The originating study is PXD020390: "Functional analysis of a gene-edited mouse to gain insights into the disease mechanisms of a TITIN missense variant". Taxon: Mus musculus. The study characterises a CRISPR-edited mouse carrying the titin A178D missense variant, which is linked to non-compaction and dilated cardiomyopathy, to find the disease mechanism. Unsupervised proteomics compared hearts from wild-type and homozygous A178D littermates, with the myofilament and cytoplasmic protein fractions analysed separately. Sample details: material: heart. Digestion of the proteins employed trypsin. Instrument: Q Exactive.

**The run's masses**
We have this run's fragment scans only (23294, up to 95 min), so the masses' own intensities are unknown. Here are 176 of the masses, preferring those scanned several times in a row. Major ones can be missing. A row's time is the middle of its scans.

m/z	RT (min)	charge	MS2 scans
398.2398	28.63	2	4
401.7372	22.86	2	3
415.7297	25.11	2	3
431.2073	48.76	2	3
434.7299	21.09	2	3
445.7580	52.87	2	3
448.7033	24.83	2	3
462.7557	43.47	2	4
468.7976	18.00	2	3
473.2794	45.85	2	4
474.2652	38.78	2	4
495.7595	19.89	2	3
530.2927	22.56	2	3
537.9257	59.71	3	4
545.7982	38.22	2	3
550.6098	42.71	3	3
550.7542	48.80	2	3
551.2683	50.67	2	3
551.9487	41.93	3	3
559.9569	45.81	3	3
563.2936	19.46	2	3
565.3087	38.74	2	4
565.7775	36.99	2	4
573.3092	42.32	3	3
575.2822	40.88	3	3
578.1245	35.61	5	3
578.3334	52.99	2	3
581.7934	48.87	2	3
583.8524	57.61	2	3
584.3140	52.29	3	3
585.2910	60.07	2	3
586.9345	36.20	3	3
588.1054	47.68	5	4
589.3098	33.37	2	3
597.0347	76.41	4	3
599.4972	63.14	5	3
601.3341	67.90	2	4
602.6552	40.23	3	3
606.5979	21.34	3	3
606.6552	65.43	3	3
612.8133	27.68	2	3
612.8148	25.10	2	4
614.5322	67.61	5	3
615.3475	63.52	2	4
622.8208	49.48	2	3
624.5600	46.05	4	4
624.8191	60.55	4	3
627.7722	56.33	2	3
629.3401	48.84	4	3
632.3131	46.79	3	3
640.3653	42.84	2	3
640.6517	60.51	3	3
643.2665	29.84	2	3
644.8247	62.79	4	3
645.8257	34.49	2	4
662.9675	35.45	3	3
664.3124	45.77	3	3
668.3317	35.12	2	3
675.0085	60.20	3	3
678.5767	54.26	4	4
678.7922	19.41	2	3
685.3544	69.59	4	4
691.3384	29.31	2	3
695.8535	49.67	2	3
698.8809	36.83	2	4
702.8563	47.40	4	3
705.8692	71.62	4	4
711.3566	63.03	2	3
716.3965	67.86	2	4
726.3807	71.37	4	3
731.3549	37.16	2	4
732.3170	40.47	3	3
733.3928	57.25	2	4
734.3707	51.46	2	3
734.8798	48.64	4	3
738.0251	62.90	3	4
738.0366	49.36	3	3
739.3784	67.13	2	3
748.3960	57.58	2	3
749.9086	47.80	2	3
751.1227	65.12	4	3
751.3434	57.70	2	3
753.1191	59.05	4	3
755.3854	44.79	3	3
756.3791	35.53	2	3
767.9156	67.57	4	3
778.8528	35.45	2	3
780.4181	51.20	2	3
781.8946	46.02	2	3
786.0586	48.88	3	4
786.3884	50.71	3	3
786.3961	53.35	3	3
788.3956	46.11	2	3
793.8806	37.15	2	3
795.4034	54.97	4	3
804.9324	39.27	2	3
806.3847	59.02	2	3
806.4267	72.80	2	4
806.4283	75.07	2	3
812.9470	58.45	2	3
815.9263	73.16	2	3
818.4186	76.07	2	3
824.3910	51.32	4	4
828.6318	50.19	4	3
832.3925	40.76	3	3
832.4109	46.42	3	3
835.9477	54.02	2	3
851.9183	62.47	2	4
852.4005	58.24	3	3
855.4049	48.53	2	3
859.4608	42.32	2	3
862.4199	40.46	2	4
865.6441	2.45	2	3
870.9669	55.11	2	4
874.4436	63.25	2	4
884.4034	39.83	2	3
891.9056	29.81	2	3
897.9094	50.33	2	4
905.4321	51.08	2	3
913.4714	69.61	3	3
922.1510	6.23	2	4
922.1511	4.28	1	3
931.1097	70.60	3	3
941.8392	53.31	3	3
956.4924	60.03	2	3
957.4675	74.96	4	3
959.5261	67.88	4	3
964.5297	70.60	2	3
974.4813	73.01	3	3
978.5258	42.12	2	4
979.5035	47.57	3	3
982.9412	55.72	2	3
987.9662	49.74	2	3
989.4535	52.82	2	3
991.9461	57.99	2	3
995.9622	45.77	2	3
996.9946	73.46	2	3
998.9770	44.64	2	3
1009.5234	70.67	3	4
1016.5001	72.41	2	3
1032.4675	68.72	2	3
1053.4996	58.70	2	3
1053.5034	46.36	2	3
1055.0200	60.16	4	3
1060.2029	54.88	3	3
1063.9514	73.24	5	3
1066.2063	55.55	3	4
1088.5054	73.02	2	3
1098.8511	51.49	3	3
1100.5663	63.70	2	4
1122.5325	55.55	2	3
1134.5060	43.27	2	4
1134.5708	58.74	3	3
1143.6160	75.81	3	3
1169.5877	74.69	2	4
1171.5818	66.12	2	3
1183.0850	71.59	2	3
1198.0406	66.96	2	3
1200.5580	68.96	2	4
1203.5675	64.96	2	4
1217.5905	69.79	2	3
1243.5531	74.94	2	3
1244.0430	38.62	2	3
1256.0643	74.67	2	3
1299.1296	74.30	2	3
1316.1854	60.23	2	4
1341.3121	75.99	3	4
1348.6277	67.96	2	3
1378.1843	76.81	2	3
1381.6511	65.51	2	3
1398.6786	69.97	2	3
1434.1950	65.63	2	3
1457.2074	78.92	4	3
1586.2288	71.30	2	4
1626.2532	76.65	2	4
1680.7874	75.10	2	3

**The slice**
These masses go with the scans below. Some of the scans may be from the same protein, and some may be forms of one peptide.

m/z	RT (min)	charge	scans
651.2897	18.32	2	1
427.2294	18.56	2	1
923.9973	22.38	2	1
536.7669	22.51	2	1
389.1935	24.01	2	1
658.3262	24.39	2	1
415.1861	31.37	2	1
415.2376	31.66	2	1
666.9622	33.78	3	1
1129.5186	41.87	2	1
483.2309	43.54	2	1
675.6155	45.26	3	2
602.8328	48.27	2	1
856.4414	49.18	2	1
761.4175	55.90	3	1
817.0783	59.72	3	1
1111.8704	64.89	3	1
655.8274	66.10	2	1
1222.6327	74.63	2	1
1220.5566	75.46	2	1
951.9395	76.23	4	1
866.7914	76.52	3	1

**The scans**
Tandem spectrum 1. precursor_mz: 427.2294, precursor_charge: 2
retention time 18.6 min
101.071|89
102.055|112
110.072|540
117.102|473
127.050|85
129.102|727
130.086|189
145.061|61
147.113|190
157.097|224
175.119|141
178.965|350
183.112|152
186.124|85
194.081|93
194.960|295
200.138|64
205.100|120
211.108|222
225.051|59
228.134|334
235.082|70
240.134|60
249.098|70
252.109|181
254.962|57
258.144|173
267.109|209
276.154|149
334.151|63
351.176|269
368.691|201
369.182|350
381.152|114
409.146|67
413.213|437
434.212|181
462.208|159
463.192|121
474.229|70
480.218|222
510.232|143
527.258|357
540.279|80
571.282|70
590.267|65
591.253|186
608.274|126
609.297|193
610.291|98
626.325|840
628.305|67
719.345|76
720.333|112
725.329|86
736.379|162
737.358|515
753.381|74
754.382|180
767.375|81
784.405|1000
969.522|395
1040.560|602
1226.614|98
Rank 1: VQVNHEK
Chance of being right: 99%
Other candidates: none
From: Hexokinase-1 (Hk1, P17710)
Annotation: y1+ at 147.113, y2+ at 276.154, y3+ at 413.213, y4+ at 527.258, y5+ at 626.325, y6+ at 754.382, b2+ at 228.134, y1-H2O+ at 129.102, y1-NH3+ at 130.086, y2-H2O+ at 258.144, y4-NH3+ at 510.232, y5-NH3+ at 609.297, y6-H2O+ at 736.379, y6-NH3+ at 737.358, y6-H2O++ at 368.691, y6-NH3++ at 369.182, b2-NH3+ at 211.108, a2+ at 200.138, internal-VNH at 351.176, internal-NHE at 381.152, internal-VNHE at 480.218, imm. Q at 101.071, imm. E at 102.055, imm. H at 110.072

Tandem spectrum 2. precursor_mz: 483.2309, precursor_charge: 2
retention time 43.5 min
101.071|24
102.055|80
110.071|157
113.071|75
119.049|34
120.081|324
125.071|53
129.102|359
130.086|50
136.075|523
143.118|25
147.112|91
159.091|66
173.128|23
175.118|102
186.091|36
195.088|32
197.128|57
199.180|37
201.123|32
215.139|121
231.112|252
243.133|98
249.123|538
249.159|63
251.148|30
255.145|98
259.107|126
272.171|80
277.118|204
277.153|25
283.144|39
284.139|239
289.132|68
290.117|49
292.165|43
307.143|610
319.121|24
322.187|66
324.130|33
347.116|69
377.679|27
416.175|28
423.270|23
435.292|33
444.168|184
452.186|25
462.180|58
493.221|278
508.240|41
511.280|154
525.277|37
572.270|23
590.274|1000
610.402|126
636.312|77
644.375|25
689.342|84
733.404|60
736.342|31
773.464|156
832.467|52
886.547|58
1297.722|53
Rank 1: EFVPWC[Carbamidomethyl]K
Chance of being right: 99%
Other candidates: none
From: Coenzyme Q-binding protein COQ10 homolog B, mitochondrial (Coq10a, A0A1W2P7J1)
Annotation: y1+ at 147.112, y2+ at 307.143, y3+ at 493.221, y4+ at 590.274, y5+ at 689.342, b2+ at 277.118, y1-H2O+ at 129.102, y1-NH3+ at 130.086, y2-H2O+ at 289.132, y2-NH3+ at 290.117, b2-H2O+ at 259.107, a1+ at 102.055, a2+ at 249.123, internal-VP at 197.128, internal-PW at 284.139, internal-WC[Carbamidomethyl]-CO at 319.121, internal-WC[Carbamidomethyl] at 347.116, internal-PWC[Carbamidomethyl] at 444.168, imm. F at 120.081, imm. W at 159.091

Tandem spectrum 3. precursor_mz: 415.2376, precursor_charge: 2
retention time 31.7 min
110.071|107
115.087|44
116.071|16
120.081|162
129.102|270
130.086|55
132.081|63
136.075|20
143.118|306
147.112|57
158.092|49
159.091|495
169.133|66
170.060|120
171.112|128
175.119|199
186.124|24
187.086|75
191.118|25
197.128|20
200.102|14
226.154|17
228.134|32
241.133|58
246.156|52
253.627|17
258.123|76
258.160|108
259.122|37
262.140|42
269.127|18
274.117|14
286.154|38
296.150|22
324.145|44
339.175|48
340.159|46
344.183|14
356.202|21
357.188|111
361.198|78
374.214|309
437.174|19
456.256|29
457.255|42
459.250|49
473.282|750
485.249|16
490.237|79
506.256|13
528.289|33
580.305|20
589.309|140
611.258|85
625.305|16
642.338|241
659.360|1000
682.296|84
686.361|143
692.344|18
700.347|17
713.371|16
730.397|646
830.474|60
Rank 1: VAWVQAR
Chance of being right: 99%
Other candidates: none
From: Large ribosomal subunit protein uL3-like (Rpl3l, E9PWZ3)
Annotation: y1+ at 175.119, y2+ at 246.156, y3+ at 374.214, y4+ at 473.282, y5+ at 659.360, y6+ at 730.397, b2+ at 171.112, b3+ at 357.188, b4+ at 456.256, y1-NH3+ at 158.092, y3-H2O+ at 356.202, y5-NH3+ at 642.338, y6-NH3+ at 713.371, a2+ at 143.118, internal-QA at 200.102, internal-VQ at 228.134, internal-AW at 258.123, internal-WV-CO at 258.160, internal-WV at 286.154, internal-AWVQ at 485.249, imm. W at 159.091

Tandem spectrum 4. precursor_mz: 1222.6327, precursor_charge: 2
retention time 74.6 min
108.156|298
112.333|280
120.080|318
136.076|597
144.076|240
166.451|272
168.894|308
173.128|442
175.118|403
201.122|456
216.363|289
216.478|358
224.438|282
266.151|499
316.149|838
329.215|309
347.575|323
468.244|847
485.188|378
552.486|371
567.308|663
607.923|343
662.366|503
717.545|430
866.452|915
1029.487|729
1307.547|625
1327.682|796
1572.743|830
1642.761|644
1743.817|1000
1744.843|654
Rank 1: not identified

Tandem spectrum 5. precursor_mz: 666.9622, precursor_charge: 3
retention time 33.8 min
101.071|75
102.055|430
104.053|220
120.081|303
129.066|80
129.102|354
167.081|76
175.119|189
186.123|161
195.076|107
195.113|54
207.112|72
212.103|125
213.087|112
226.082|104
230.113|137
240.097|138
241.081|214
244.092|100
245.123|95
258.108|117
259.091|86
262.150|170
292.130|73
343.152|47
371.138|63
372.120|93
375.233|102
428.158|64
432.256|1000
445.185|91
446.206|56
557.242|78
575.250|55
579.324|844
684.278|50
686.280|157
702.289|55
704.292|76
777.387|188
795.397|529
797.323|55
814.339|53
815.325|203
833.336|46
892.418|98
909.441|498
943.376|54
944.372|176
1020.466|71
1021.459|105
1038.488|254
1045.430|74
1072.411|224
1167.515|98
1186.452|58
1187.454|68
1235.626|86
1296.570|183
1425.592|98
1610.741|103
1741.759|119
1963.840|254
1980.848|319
Rank 1: QEMGKEEEENESFGLSR
Chance of being right: 99%
Other candidates: none
From: Nexilin (Nexn, Q7TPW1)
Annotation: y1+ at 175.119, y2+ at 262.150, y3+ at 375.233, y4+ at 432.256, y5+ at 579.324, y7+ at 795.397, y8+ at 909.441, y9+ at 1038.488, y10+ at 1167.515, y11+ at 1296.570, y14+ at 1610.741, y15+ at 1741.759, b2+ at 258.108, y2-NH3+ at 245.123, y7-H2O+ at 777.387, y8-NH3+ at 892.418, y9-H2O+ at 1020.466, y9-NH3+ at 1021.459, b2-H2O+ at 240.097, b2-NH3+ at 241.081, b3-H2O+ at 371.138, b3-NH3+ at 372.120, b4-H2O+ at 428.158, b5-NH3+ at 557.242, b6-NH3+ at 686.280, b6-H2O++ at 343.152, b7-H2O+ at 814.339, b7-NH3+ at 815.325, b8-H2O+ at 943.376, b8-NH3+ at 944.372, b9-H2O+ at 1072.411, b10-H2O+ at 1186.452, b10-NH3+ at 1187.454, a1+ at 101.071, a2+ at 230.113, internal-GK at 186.123, internal-EN-H2O at 226.082, internal-EN at 244.092, internal-EE at 259.091, internal-SFG at 292.130, internal-EMGK at 446.206, imm. E at 102.055, imm. M at 104.053, imm. F at 120.081

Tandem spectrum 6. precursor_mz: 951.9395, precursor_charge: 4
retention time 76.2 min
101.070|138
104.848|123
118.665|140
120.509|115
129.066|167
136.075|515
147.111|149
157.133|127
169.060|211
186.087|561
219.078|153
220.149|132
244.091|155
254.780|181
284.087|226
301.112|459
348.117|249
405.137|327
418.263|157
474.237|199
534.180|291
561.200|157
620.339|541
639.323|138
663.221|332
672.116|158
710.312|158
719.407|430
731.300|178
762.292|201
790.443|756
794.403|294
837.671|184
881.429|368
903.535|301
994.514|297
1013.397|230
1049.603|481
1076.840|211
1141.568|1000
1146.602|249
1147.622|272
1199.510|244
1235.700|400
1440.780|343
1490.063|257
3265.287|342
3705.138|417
Rank 1: GQDMETEGGGDSWDAHQNKLEEMINELAVAMTAVK
Chance of being right: 90%
Other candidates: none
From: Transmembrane p24 trafficking protein 2 (Tmed2, Q8BPI2)
Annotation: y1+ at 147.111, y4+ at 418.263, y6+ at 620.339, y7+ at 719.407, y8+ at 790.443, y9+ at 903.535, y11+ at 1146.602, b2+ at 186.087, b3+ at 301.112, b5+ at 561.200, b2-NH3+ at 169.060, b3-NH3+ at 284.087, b19-H2O++ at 1013.397, internal-EGG at 244.091, imm. Q at 101.070

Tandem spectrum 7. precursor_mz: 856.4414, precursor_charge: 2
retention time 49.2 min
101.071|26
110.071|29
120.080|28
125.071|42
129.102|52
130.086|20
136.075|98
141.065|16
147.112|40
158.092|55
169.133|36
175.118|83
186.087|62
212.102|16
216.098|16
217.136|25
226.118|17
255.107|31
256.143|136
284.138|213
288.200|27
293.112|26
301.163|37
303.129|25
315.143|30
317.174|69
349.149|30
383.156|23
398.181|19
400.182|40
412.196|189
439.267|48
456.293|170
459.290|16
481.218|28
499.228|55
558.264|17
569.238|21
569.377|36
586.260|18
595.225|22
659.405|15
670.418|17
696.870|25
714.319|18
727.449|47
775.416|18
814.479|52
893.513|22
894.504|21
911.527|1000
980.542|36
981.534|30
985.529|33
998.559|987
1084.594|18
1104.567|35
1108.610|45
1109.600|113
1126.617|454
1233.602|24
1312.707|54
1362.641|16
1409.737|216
Rank 1: TSNPWQSPSGTLPALR
Chance of being right: 99%
Other candidates: none
From: Metaxin-1 (Mtx1, P47802)
Annotation: y1+ at 175.118, y2+ at 288.200, y4+ at 456.293, y5+ at 569.377, y6+ at 670.418, y7+ at 727.449, y8+ at 814.479, y9+ at 911.527, y10+ at 998.559, y11+ at 1126.617, y12+ at 1312.707, y13+ at 1409.737, b3+ at 303.129, b4+ at 400.182, b5+ at 586.260, b6+ at 714.319, y1-NH3+ at 158.092, y4-NH3+ at 439.267, y9-H2O+ at 893.513, y9-NH3+ at 894.504, y10-H2O+ at 980.542, y10-NH3+ at 981.534, y11-H2O+ at 1108.610, y11-NH3+ at 1109.600, y13-NH3++ at 696.870, b4-NH3+ at 383.156, b5-NH3+ at 569.238, a5+ at 558.264, internal-NP at 212.102, internal-QS at 216.098, internal-PW-CO at 256.143, internal-PW at 284.138, internal-WQ at 315.143, internal-NPW at 398.181, internal-PWQ at 412.196, internal-PWQS at 499.228, imm. Q at 101.071

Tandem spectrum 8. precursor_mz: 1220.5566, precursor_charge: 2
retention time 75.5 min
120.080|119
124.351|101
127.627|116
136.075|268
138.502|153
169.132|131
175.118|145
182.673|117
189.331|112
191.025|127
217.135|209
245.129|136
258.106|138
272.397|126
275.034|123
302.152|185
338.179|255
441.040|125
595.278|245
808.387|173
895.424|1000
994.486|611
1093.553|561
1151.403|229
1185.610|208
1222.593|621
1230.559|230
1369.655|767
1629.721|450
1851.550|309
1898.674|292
Rank 1: IMGYSMQEMFEVVSNVQEYR
Chance of being right: 99%
Other candidates: none
From: Coenzyme Q-binding protein COQ10 homolog B, mitochondrial (Coq10a, A0A1W2P7J1)
Annotation: y1+ at 175.118, y2+ at 338.179, y4+ at 595.278, y6+ at 808.387, y7+ at 895.424, y8+ at 994.486, y9+ at 1093.553, y10+ at 1222.593, y11+ at 1369.655, b2+ at 245.129, b3+ at 302.152, a2+ at 217.135, internal-QE at 258.106, imm. F at 120.080, imm. Y at 136.075

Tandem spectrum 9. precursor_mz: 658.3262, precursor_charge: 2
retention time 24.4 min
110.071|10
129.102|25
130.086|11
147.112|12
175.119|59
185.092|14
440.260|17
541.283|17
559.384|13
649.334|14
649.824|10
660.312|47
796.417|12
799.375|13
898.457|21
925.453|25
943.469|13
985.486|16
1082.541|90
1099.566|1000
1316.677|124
Rank 1: TDPSVRPMQER
Chance of being right: 90%
Other candidates: none
From: OCIA domain-containing protein 1 (Ociad1, Q9CRD0)
Annotation: y1+ at 175.119, y5+ at 660.312, y9+ at 1099.566, y6-NH3+ at 799.375, y7-NH3+ at 898.457, y8-NH3+ at 985.486, y9-NH3+ at 1082.541, y9-H2O++ at 541.283, prec-NH3++ at 649.824, internal-PS at 185.092, internal-PSVR at 440.260

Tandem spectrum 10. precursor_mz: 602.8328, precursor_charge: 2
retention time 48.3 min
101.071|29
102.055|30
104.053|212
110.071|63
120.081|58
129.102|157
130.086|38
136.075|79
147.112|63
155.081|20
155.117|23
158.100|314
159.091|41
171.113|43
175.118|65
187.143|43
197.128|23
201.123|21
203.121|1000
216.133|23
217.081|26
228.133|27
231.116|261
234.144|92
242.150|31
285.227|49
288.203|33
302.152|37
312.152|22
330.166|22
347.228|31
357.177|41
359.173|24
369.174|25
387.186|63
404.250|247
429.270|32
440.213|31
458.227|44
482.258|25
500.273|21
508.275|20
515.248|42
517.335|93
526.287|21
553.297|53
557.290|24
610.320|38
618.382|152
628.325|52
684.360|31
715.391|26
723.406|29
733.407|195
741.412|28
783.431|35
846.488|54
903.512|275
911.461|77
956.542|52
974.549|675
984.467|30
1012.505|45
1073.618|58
Rank 1: MVAGLDTIGLSK
Chance of being right: 99%
Other candidates: none
From: Leucine-rich PPR motif-containing protein, mitochondrial (Lrpprc, Q6PB66)
Annotation: y1+ at 147.112, y2+ at 234.144, y3+ at 347.228, y4+ at 404.250, y5+ at 517.335, y6+ at 618.382, y7+ at 733.407, y8+ at 846.488, y9+ at 903.512, y10+ at 974.549, y11+ at 1073.618, b2+ at 231.116, b3+ at 302.152, b4+ at 359.173, y1-H2O+ at 129.102, y1-NH3+ at 130.086, y2-H2O+ at 216.133, y7-H2O+ at 715.391, y10-H2O+ at 956.542, a2+ at 203.121, internal-VA at 171.113, internal-LS at 201.123, internal-DT at 217.081, internal-VAG at 228.133, internal-AGL at 242.150, internal-LDT-H2O at 312.152, internal-LDT at 330.166, internal-AGLD at 357.177, internal-GLDT at 387.186, imm. M at 104.053

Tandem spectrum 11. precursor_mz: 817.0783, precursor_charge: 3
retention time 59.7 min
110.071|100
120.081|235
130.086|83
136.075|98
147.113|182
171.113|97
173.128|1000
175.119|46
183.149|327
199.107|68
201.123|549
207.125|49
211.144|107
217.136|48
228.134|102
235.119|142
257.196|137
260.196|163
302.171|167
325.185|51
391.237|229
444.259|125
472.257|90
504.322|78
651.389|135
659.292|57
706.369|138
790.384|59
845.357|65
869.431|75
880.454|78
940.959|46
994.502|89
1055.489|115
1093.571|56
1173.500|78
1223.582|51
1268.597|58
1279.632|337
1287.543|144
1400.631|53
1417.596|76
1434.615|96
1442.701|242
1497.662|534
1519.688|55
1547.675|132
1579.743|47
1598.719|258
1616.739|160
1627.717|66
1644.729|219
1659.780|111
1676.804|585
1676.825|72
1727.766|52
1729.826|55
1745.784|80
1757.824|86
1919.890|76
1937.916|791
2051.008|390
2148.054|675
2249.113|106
Rank 1: SITPLGGFPHYGEVNNDFIMLK
Chance of being right: 99%
Other candidates: none
From: Large ribosomal subunit protein uL3-like (Rpl3l, E9PWZ3)
Annotation: y1+ at 147.113, y2+ at 260.196, y3+ at 391.237, y4+ at 504.322, y5+ at 651.389, y7+ at 880.454, y8+ at 994.502, y9+ at 1093.571, y11+ at 1279.632, y12+ at 1442.701, y13+ at 1579.743, y13++ at 790.384, y14+ at 1676.804, y16++ at 940.959, y17+ at 1937.916, y18+ at 2051.008, y19+ at 2148.054, y20+ at 2249.113, b2+ at 201.123, b3+ at 302.171, y1-NH3+ at 130.086, y14-NH3+ at 1659.780, y17-H2O+ at 1919.890, a2+ at 173.128, internal-LG at 171.113, internal-PL-CO at 183.149, internal-TP at 199.107, internal-PH-CO at 207.125, internal-PL at 211.144, internal-LGG at 228.134, internal-PH at 235.119, internal-PLGG at 325.185, internal-PLGGF at 472.257, imm. H at 110.071, imm. F at 120.081, imm. Y at 136.075

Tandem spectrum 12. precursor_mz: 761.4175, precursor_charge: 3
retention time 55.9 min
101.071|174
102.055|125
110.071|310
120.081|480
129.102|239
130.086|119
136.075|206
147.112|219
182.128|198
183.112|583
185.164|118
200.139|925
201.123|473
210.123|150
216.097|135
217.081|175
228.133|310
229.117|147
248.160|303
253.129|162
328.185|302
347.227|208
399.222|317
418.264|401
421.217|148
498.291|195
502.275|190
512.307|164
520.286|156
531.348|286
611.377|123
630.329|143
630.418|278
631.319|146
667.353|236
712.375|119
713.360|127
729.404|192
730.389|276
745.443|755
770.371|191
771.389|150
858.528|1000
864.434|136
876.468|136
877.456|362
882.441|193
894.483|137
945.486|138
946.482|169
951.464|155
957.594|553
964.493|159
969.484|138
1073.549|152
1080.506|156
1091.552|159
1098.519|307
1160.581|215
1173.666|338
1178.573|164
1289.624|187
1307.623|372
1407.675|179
Rank 1: QVPVHSVFSQSEVIDVIAVTK
Chance of being right: 99%
Other candidates: none
From: Large ribosomal subunit protein uL3-like (Rpl3l, E9PWZ3)
Annotation: y1+ at 147.112, y2+ at 248.160, y3+ at 347.227, y4+ at 418.264, y5+ at 531.348, y6+ at 630.418, y7+ at 745.443, y8+ at 858.528, y9+ at 957.594, y11+ at 1173.666, b2+ at 228.133, b8+ at 894.483, y1-H2O+ at 129.102, y1-NH3+ at 130.086, y4-NH3++ at 201.123, b2-H2O+ at 210.123, b6-H2O+ at 630.329, b6-NH3+ at 631.319, b7-H2O+ at 729.404, b7-NH3+ at 730.389, b8-NH3+ at 877.456, b9-NH3+ at 964.493, b10-H2O+ at 1091.552, b12-H2O+ at 1307.623, b13-NH3+ at 1407.675, a1+ at 101.071, a2+ at 200.139, internal-SQ at 216.097, internal-SE at 217.081, internal-EV at 229.117, internal-VID at 328.185, internal-DVIA at 399.222, internal-PVHS at 421.217, internal-PVHSV at 520.286, internal-PVHSVF at 667.353, imm. E at 102.055, imm. H at 110.071, imm. F at 120.081

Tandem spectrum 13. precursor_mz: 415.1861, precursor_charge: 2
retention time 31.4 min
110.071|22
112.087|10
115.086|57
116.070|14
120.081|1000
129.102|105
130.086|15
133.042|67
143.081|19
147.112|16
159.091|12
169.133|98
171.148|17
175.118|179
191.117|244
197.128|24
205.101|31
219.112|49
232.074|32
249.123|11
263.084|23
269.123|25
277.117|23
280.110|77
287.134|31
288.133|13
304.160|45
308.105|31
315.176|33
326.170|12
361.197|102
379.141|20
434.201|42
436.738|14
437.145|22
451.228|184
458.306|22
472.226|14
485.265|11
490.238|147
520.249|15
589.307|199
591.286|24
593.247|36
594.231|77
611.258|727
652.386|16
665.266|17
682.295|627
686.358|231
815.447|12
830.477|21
Rank 1: no reliable match

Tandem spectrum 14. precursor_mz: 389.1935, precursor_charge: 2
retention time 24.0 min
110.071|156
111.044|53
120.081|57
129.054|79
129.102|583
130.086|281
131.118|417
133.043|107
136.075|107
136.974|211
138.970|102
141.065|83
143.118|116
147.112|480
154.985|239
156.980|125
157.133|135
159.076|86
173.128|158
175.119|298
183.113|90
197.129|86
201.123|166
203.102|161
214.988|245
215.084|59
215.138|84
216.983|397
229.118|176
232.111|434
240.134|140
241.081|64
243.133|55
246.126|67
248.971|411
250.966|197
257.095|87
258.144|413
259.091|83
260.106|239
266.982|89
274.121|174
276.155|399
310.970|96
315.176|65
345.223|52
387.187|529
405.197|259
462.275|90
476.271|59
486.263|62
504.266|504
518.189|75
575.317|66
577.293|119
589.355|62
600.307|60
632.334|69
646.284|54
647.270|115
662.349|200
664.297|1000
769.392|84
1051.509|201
Rank 1: none found

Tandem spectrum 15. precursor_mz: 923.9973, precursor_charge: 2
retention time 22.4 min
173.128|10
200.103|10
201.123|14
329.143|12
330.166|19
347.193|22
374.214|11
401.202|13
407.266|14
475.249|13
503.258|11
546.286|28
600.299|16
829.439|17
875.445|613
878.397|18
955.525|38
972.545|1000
Rank 1: not identified

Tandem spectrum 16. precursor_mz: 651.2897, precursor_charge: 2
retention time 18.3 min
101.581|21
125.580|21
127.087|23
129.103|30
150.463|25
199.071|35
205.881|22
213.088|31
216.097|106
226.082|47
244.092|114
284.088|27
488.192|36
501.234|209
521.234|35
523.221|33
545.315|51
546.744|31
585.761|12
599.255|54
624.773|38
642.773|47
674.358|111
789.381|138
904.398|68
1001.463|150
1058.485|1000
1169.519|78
Rank 1: NEGPDDEQNRK
Chance of being right: 99%
Other candidates: none
From: Palmdelphin (Palmd, Q9JHU2)
Annotation: y4+ at 545.315, y5+ at 674.358, y6+ at 789.381, y8+ at 1001.463, y8++ at 501.234, y9+ at 1058.485, b2+ at 244.092, y1-H2O+ at 129.103, y9-NH3++ at 521.234, y10-H2O+ at 1169.519, b2-H2O+ at 226.082, b3-NH3+ at 284.088, a2+ at 216.097, prec-NH3++ at 642.773, internal-PD at 213.088

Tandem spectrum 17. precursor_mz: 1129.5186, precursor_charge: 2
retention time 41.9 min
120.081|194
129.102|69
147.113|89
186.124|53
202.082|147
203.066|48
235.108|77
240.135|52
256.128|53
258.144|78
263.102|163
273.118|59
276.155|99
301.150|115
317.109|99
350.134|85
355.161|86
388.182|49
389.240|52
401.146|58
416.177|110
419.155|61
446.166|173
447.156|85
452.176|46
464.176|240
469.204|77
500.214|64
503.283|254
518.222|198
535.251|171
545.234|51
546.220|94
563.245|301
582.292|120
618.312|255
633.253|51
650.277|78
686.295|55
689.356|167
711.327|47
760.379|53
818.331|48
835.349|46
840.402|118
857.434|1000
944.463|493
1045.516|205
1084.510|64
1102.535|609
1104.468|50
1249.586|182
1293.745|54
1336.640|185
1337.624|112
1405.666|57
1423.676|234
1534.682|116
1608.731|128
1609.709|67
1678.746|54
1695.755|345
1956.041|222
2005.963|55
Rank 1: FDSNVSGQSSFGTSPAADNIEK
Chance of being right: 99%
Other candidates: none
From: OCIA domain-containing protein 1 (Ociad1, Q9CRD0)
Annotation: y1+ at 147.113, y2+ at 276.155, y3+ at 389.240, y4+ at 503.283, y5+ at 618.312, y7+ at 760.379, y8+ at 857.434, y9+ at 944.463, y10+ at 1045.516, y11+ at 1102.535, y13+ at 1336.640, y14+ at 1423.676, y16+ at 1608.731, b2+ at 263.102, b3+ at 350.134, b4+ at 464.176, b5+ at 563.245, b6+ at 650.277, b8+ at 835.349, y1-H2O+ at 129.102, y2-H2O+ at 258.144, y8-NH3+ at 840.402, y14-H2O+ at 1405.666, y15-NH3+ at 1534.682, y17-NH3+ at 1678.746, b4-H2O+ at 446.166, b4-NH3+ at 447.156, b5-H2O+ at 545.234, b5-NH3+ at 546.220, b6-NH3+ at 633.253, b8-NH3+ at 818.331, a2+ at 235.108, a5+ at 535.251, internal-SN at 202.082, internal-DS at 203.066, internal-PAA at 240.135, internal-SPA at 256.128, internal-SGQ at 273.118, internal-SNV at 301.150, internal-DSN at 317.109, internal-PAAD at 355.161, internal-SNVS at 388.182, internal-DSNV at 416.177, internal-PAADN at 469.204, imm. F at 120.081

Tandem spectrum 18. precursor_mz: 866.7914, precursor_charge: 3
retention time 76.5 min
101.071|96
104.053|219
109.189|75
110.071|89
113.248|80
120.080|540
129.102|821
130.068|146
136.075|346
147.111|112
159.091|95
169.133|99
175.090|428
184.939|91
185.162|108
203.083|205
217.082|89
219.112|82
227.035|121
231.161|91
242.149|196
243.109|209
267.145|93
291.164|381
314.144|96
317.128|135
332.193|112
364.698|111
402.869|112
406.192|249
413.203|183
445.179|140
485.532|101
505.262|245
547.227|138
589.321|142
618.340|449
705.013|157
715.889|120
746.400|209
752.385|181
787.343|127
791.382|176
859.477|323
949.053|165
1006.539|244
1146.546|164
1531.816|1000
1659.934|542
Rank 1: MANQFALYKPVTDLFLQLVDSGK
Chance of being right: 99%
Other candidates: none
From: Leucine-rich PPR motif-containing protein, mitochondrial (Lrpprc, Q6PB66)
Annotation: y1+ at 147.111, y3+ at 291.164, y4+ at 406.192, y5+ at 505.262, y6+ at 618.340, y7+ at 746.400, y8+ at 859.477, y9+ at 1006.539, y14+ at 1531.816, y15+ at 1659.934, b2+ at 203.083, b3+ at 317.128, b4+ at 445.179, y1-H2O+ at 129.102, y7-H2O++ at 364.698, b10-H2O+ at 1146.546, a2+ at 175.090, internal-TD at 217.082, internal-FA at 219.112, internal-LQ at 242.149, internal-NQ at 243.109, internal-ANQ at 314.144, internal-FAL at 332.193, imm. Q at 101.071, imm. M at 104.053, imm. F at 120.080, imm. Y at 136.075

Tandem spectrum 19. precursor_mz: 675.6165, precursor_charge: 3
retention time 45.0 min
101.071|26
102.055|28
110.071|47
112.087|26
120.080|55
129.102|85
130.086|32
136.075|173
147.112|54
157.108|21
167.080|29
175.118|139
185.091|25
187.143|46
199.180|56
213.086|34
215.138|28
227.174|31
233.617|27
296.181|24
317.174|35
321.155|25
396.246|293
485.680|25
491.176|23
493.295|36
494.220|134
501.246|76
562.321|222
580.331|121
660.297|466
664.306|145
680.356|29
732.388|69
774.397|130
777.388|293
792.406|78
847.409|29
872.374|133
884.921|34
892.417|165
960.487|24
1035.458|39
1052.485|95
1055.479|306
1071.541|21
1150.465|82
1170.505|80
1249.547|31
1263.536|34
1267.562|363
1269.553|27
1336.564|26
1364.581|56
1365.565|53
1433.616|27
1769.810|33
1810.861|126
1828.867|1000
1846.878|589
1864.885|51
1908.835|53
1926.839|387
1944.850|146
Rank 1: no confident match

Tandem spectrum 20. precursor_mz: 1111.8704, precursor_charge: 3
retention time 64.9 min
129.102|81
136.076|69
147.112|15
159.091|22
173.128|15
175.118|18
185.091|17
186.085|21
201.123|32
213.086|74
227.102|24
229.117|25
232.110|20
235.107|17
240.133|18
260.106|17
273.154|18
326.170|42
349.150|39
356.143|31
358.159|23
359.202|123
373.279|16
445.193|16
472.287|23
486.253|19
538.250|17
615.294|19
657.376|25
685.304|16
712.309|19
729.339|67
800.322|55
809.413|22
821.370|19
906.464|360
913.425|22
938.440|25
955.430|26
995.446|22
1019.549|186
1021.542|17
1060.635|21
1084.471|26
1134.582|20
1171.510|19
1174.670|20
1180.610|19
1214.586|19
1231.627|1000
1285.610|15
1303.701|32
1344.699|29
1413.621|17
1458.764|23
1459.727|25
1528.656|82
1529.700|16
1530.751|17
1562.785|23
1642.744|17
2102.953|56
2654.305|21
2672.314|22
Rank 1: VEKEENPEESIEDIYANIPDLPSSYIPSR
Chance of being right: 99%
Other candidates: none
From: Palmdelphin (Palmd, Q9JHU2)
Annotation: y1+ at 175.118, y3+ at 359.202, y4+ at 472.287, y7+ at 809.413, y8+ at 906.464, y9+ at 1019.549, y10+ at 1134.582, y11+ at 1231.627, y12+ at 1344.699, y13+ at 1458.764, b2+ at 229.117, b4+ at 486.253, b5+ at 615.294, b6+ at 729.339, b8+ at 955.430, b9+ at 1084.471, b10+ at 1171.510, b12+ at 1413.621, b13+ at 1528.656, b14++ at 821.370, b17++ at 995.446, b18+ at 2102.953, b21++ at 1214.586, b6-NH3+ at 712.309, a2+ at 201.123, internal-PS at 185.091, internal-AN at 186.085, internal-PD at 213.086, internal-PE at 227.102, internal-YA at 235.107, internal-IPD at 326.170, internal-YAN at 349.150, internal-PEE at 356.143, internal-IED at 358.159, internal-SIED at 445.193, internal-PEESIE at 685.304, imm. Y at 136.076
Apparently also in the isolation window: AGISGKPEPTIEWYKDDKELQTNALVC[Carbamidomethyl]VENSTDLASILIK, 4+, precursor 1112.32. Ions: y1+ at 147.112, y3+ at 373.279, y11+ at 1174.670, b12+ at 1180.610, y12+ at 1303.701, b24+ at 2672.314

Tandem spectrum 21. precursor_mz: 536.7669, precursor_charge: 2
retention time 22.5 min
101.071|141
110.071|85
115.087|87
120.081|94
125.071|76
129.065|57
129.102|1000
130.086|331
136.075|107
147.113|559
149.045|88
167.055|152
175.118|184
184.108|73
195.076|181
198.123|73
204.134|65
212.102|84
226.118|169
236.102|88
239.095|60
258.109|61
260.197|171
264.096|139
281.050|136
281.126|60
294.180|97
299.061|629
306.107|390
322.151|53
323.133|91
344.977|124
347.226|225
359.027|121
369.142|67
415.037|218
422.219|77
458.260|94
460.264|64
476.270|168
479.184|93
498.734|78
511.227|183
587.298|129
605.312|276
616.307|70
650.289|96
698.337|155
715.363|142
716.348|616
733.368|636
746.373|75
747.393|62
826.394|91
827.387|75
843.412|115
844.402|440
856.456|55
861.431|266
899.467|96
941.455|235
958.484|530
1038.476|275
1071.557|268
Rank 1: NPQQEESLK
Chance of being right: 99%
Other candidates: none
From: BAG family molecular chaperone regulator 2 (Bag2, Q91YN9)
Annotation: y1+ at 147.113, y2+ at 260.197, y3+ at 347.226, y4+ at 476.270, y5+ at 605.312, y6+ at 733.368, y7+ at 861.431, y8+ at 958.484, b2+ at 212.102, y1-H2O+ at 129.102, y1-NH3+ at 130.086, y4-H2O+ at 458.260, y5-H2O+ at 587.298, y6-H2O+ at 715.363, y6-NH3+ at 716.348, y7-H2O+ at 843.412, y7-NH3+ at 844.402, y8-NH3+ at 941.455, b2-NH3+ at 195.076, b3-H2O+ at 322.151, b3-NH3+ at 323.133, a2+ at 184.108, internal-PQ-CO at 198.123, internal-PQ at 226.118, internal-QE at 258.109, imm. Q at 101.071

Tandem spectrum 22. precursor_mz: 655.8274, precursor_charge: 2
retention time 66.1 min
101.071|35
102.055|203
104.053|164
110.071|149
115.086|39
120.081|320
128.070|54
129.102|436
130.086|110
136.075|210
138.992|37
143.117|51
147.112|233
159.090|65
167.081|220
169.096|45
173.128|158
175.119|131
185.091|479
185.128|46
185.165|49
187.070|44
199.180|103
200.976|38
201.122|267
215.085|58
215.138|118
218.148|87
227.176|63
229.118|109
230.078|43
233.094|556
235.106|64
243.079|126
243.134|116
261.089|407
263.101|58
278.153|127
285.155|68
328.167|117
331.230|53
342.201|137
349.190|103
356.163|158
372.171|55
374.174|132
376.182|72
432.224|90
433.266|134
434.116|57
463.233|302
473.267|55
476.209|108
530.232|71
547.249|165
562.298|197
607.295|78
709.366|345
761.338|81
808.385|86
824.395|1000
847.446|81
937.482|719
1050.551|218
Rank 1: EMLLDFVNAMK
Chance of being right: 99%
Other candidates: none
From: Leiomodin-3 (Lmod3, E9QA62)
Annotation: y1+ at 147.112, y2+ at 278.153, y3+ at 349.190, y4+ at 463.233, y5+ at 562.298, y6+ at 709.366, y7+ at 824.395, y8+ at 937.482, y9+ at 1050.551, b2+ at 261.089, b3+ at 374.174, y1-H2O+ at 129.102, y1-NH3+ at 130.086, b2-H2O+ at 243.079, b3-H2O+ at 356.163, a1+ at 102.055, a2+ at 233.094, internal-LL-CO at 199.180, internal-LD-CO at 201.122, internal-LL at 227.176, internal-LD at 229.118, internal-DF-CO at 235.106, internal-DF at 263.101, internal-VNA at 285.155, internal-LLD at 342.201, internal-LDF at 376.182, internal-FVNA at 432.224, internal-DFVN at 476.209, imm. M at 104.053, imm. F at 120.081

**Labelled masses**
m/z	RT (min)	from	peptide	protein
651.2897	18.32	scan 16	NEGPDDEQNRK	Palmd
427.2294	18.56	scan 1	VQVNHEK	Hk1
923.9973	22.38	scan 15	not assigned	-
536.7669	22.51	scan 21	NPQQEESLK	Bag2
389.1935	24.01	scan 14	not assigned	-
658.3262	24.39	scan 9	TDPSVRPMQER	Ociad1
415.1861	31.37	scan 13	not assigned	-
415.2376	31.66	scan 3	VAWVQAR	Rpl3l
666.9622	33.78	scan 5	QEMGKEEEENESFGLSR	Nexn
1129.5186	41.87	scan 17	FDSNVSGQSSFGTSPAADNIEK	Ociad1
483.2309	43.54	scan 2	EFVPWC[Carbamidomethyl]K	Coq10a
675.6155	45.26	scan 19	not assigned	-
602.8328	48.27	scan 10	MVAGLDTIGLSK	Lrpprc
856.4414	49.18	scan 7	TSNPWQSPSGTLPALR	Mtx1
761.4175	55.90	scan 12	QVPVHSVFSQSEVIDVIAVTK	Rpl3l
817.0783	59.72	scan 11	SITPLGGFPHYGEVNNDFIMLK	Rpl3l
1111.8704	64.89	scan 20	VEKEENPEESIEDIYANIPDLPSSYIPSR	Palmd
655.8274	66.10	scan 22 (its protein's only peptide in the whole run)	EMLLDFVNAMK	Lmod3 (rests on one peptide)
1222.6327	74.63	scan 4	not assigned	-
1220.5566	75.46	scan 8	IMGYSMQEMFEVVSNVQEYR	Coq10a
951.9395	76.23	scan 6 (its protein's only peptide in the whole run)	GQDMETEGGGDSWDAHQNKLEEMINELAVAMTAVK	Tmed2 (rests on one peptide)
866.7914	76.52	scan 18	MANQFALYKPVTDLFLQLVDSGK	Lrpprc

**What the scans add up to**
- Scans 2 and 8: 2 peptides of Coenzyme Q-binding protein COQ10 homolog B, mitochondrial (Coq10a, A0A1W2P7J1). These scans cover residues 94-120 of its 249 residues.
- Scans 3, 11 and 12: 3 peptides of Large ribosomal subunit protein uL3-like (Rpl3l, E9PWZ3). These scans cover residues 194-200, 204-224 and 313-334 of its 407 residues.
- Scans 9 and 17: 2 peptides of OCIA domain-containing protein 1 (Ociad1, Q9CRD0). These scans cover residues 134-155 and 220-230 of its 247 residues.
- Scans 10 and 18: 2 peptides of Leucine-rich PPR motif-containing protein, mitochondrial (Lrpprc, Q6PB66). These scans cover residues 1163-1174 and 1242-1264 of its 1392 residues.
- Scans 16 and 20: 2 peptides of Palmdelphin (Palmd, Q9JHU2). These scans cover residues 126-154 and 160-170 of its 551 residues.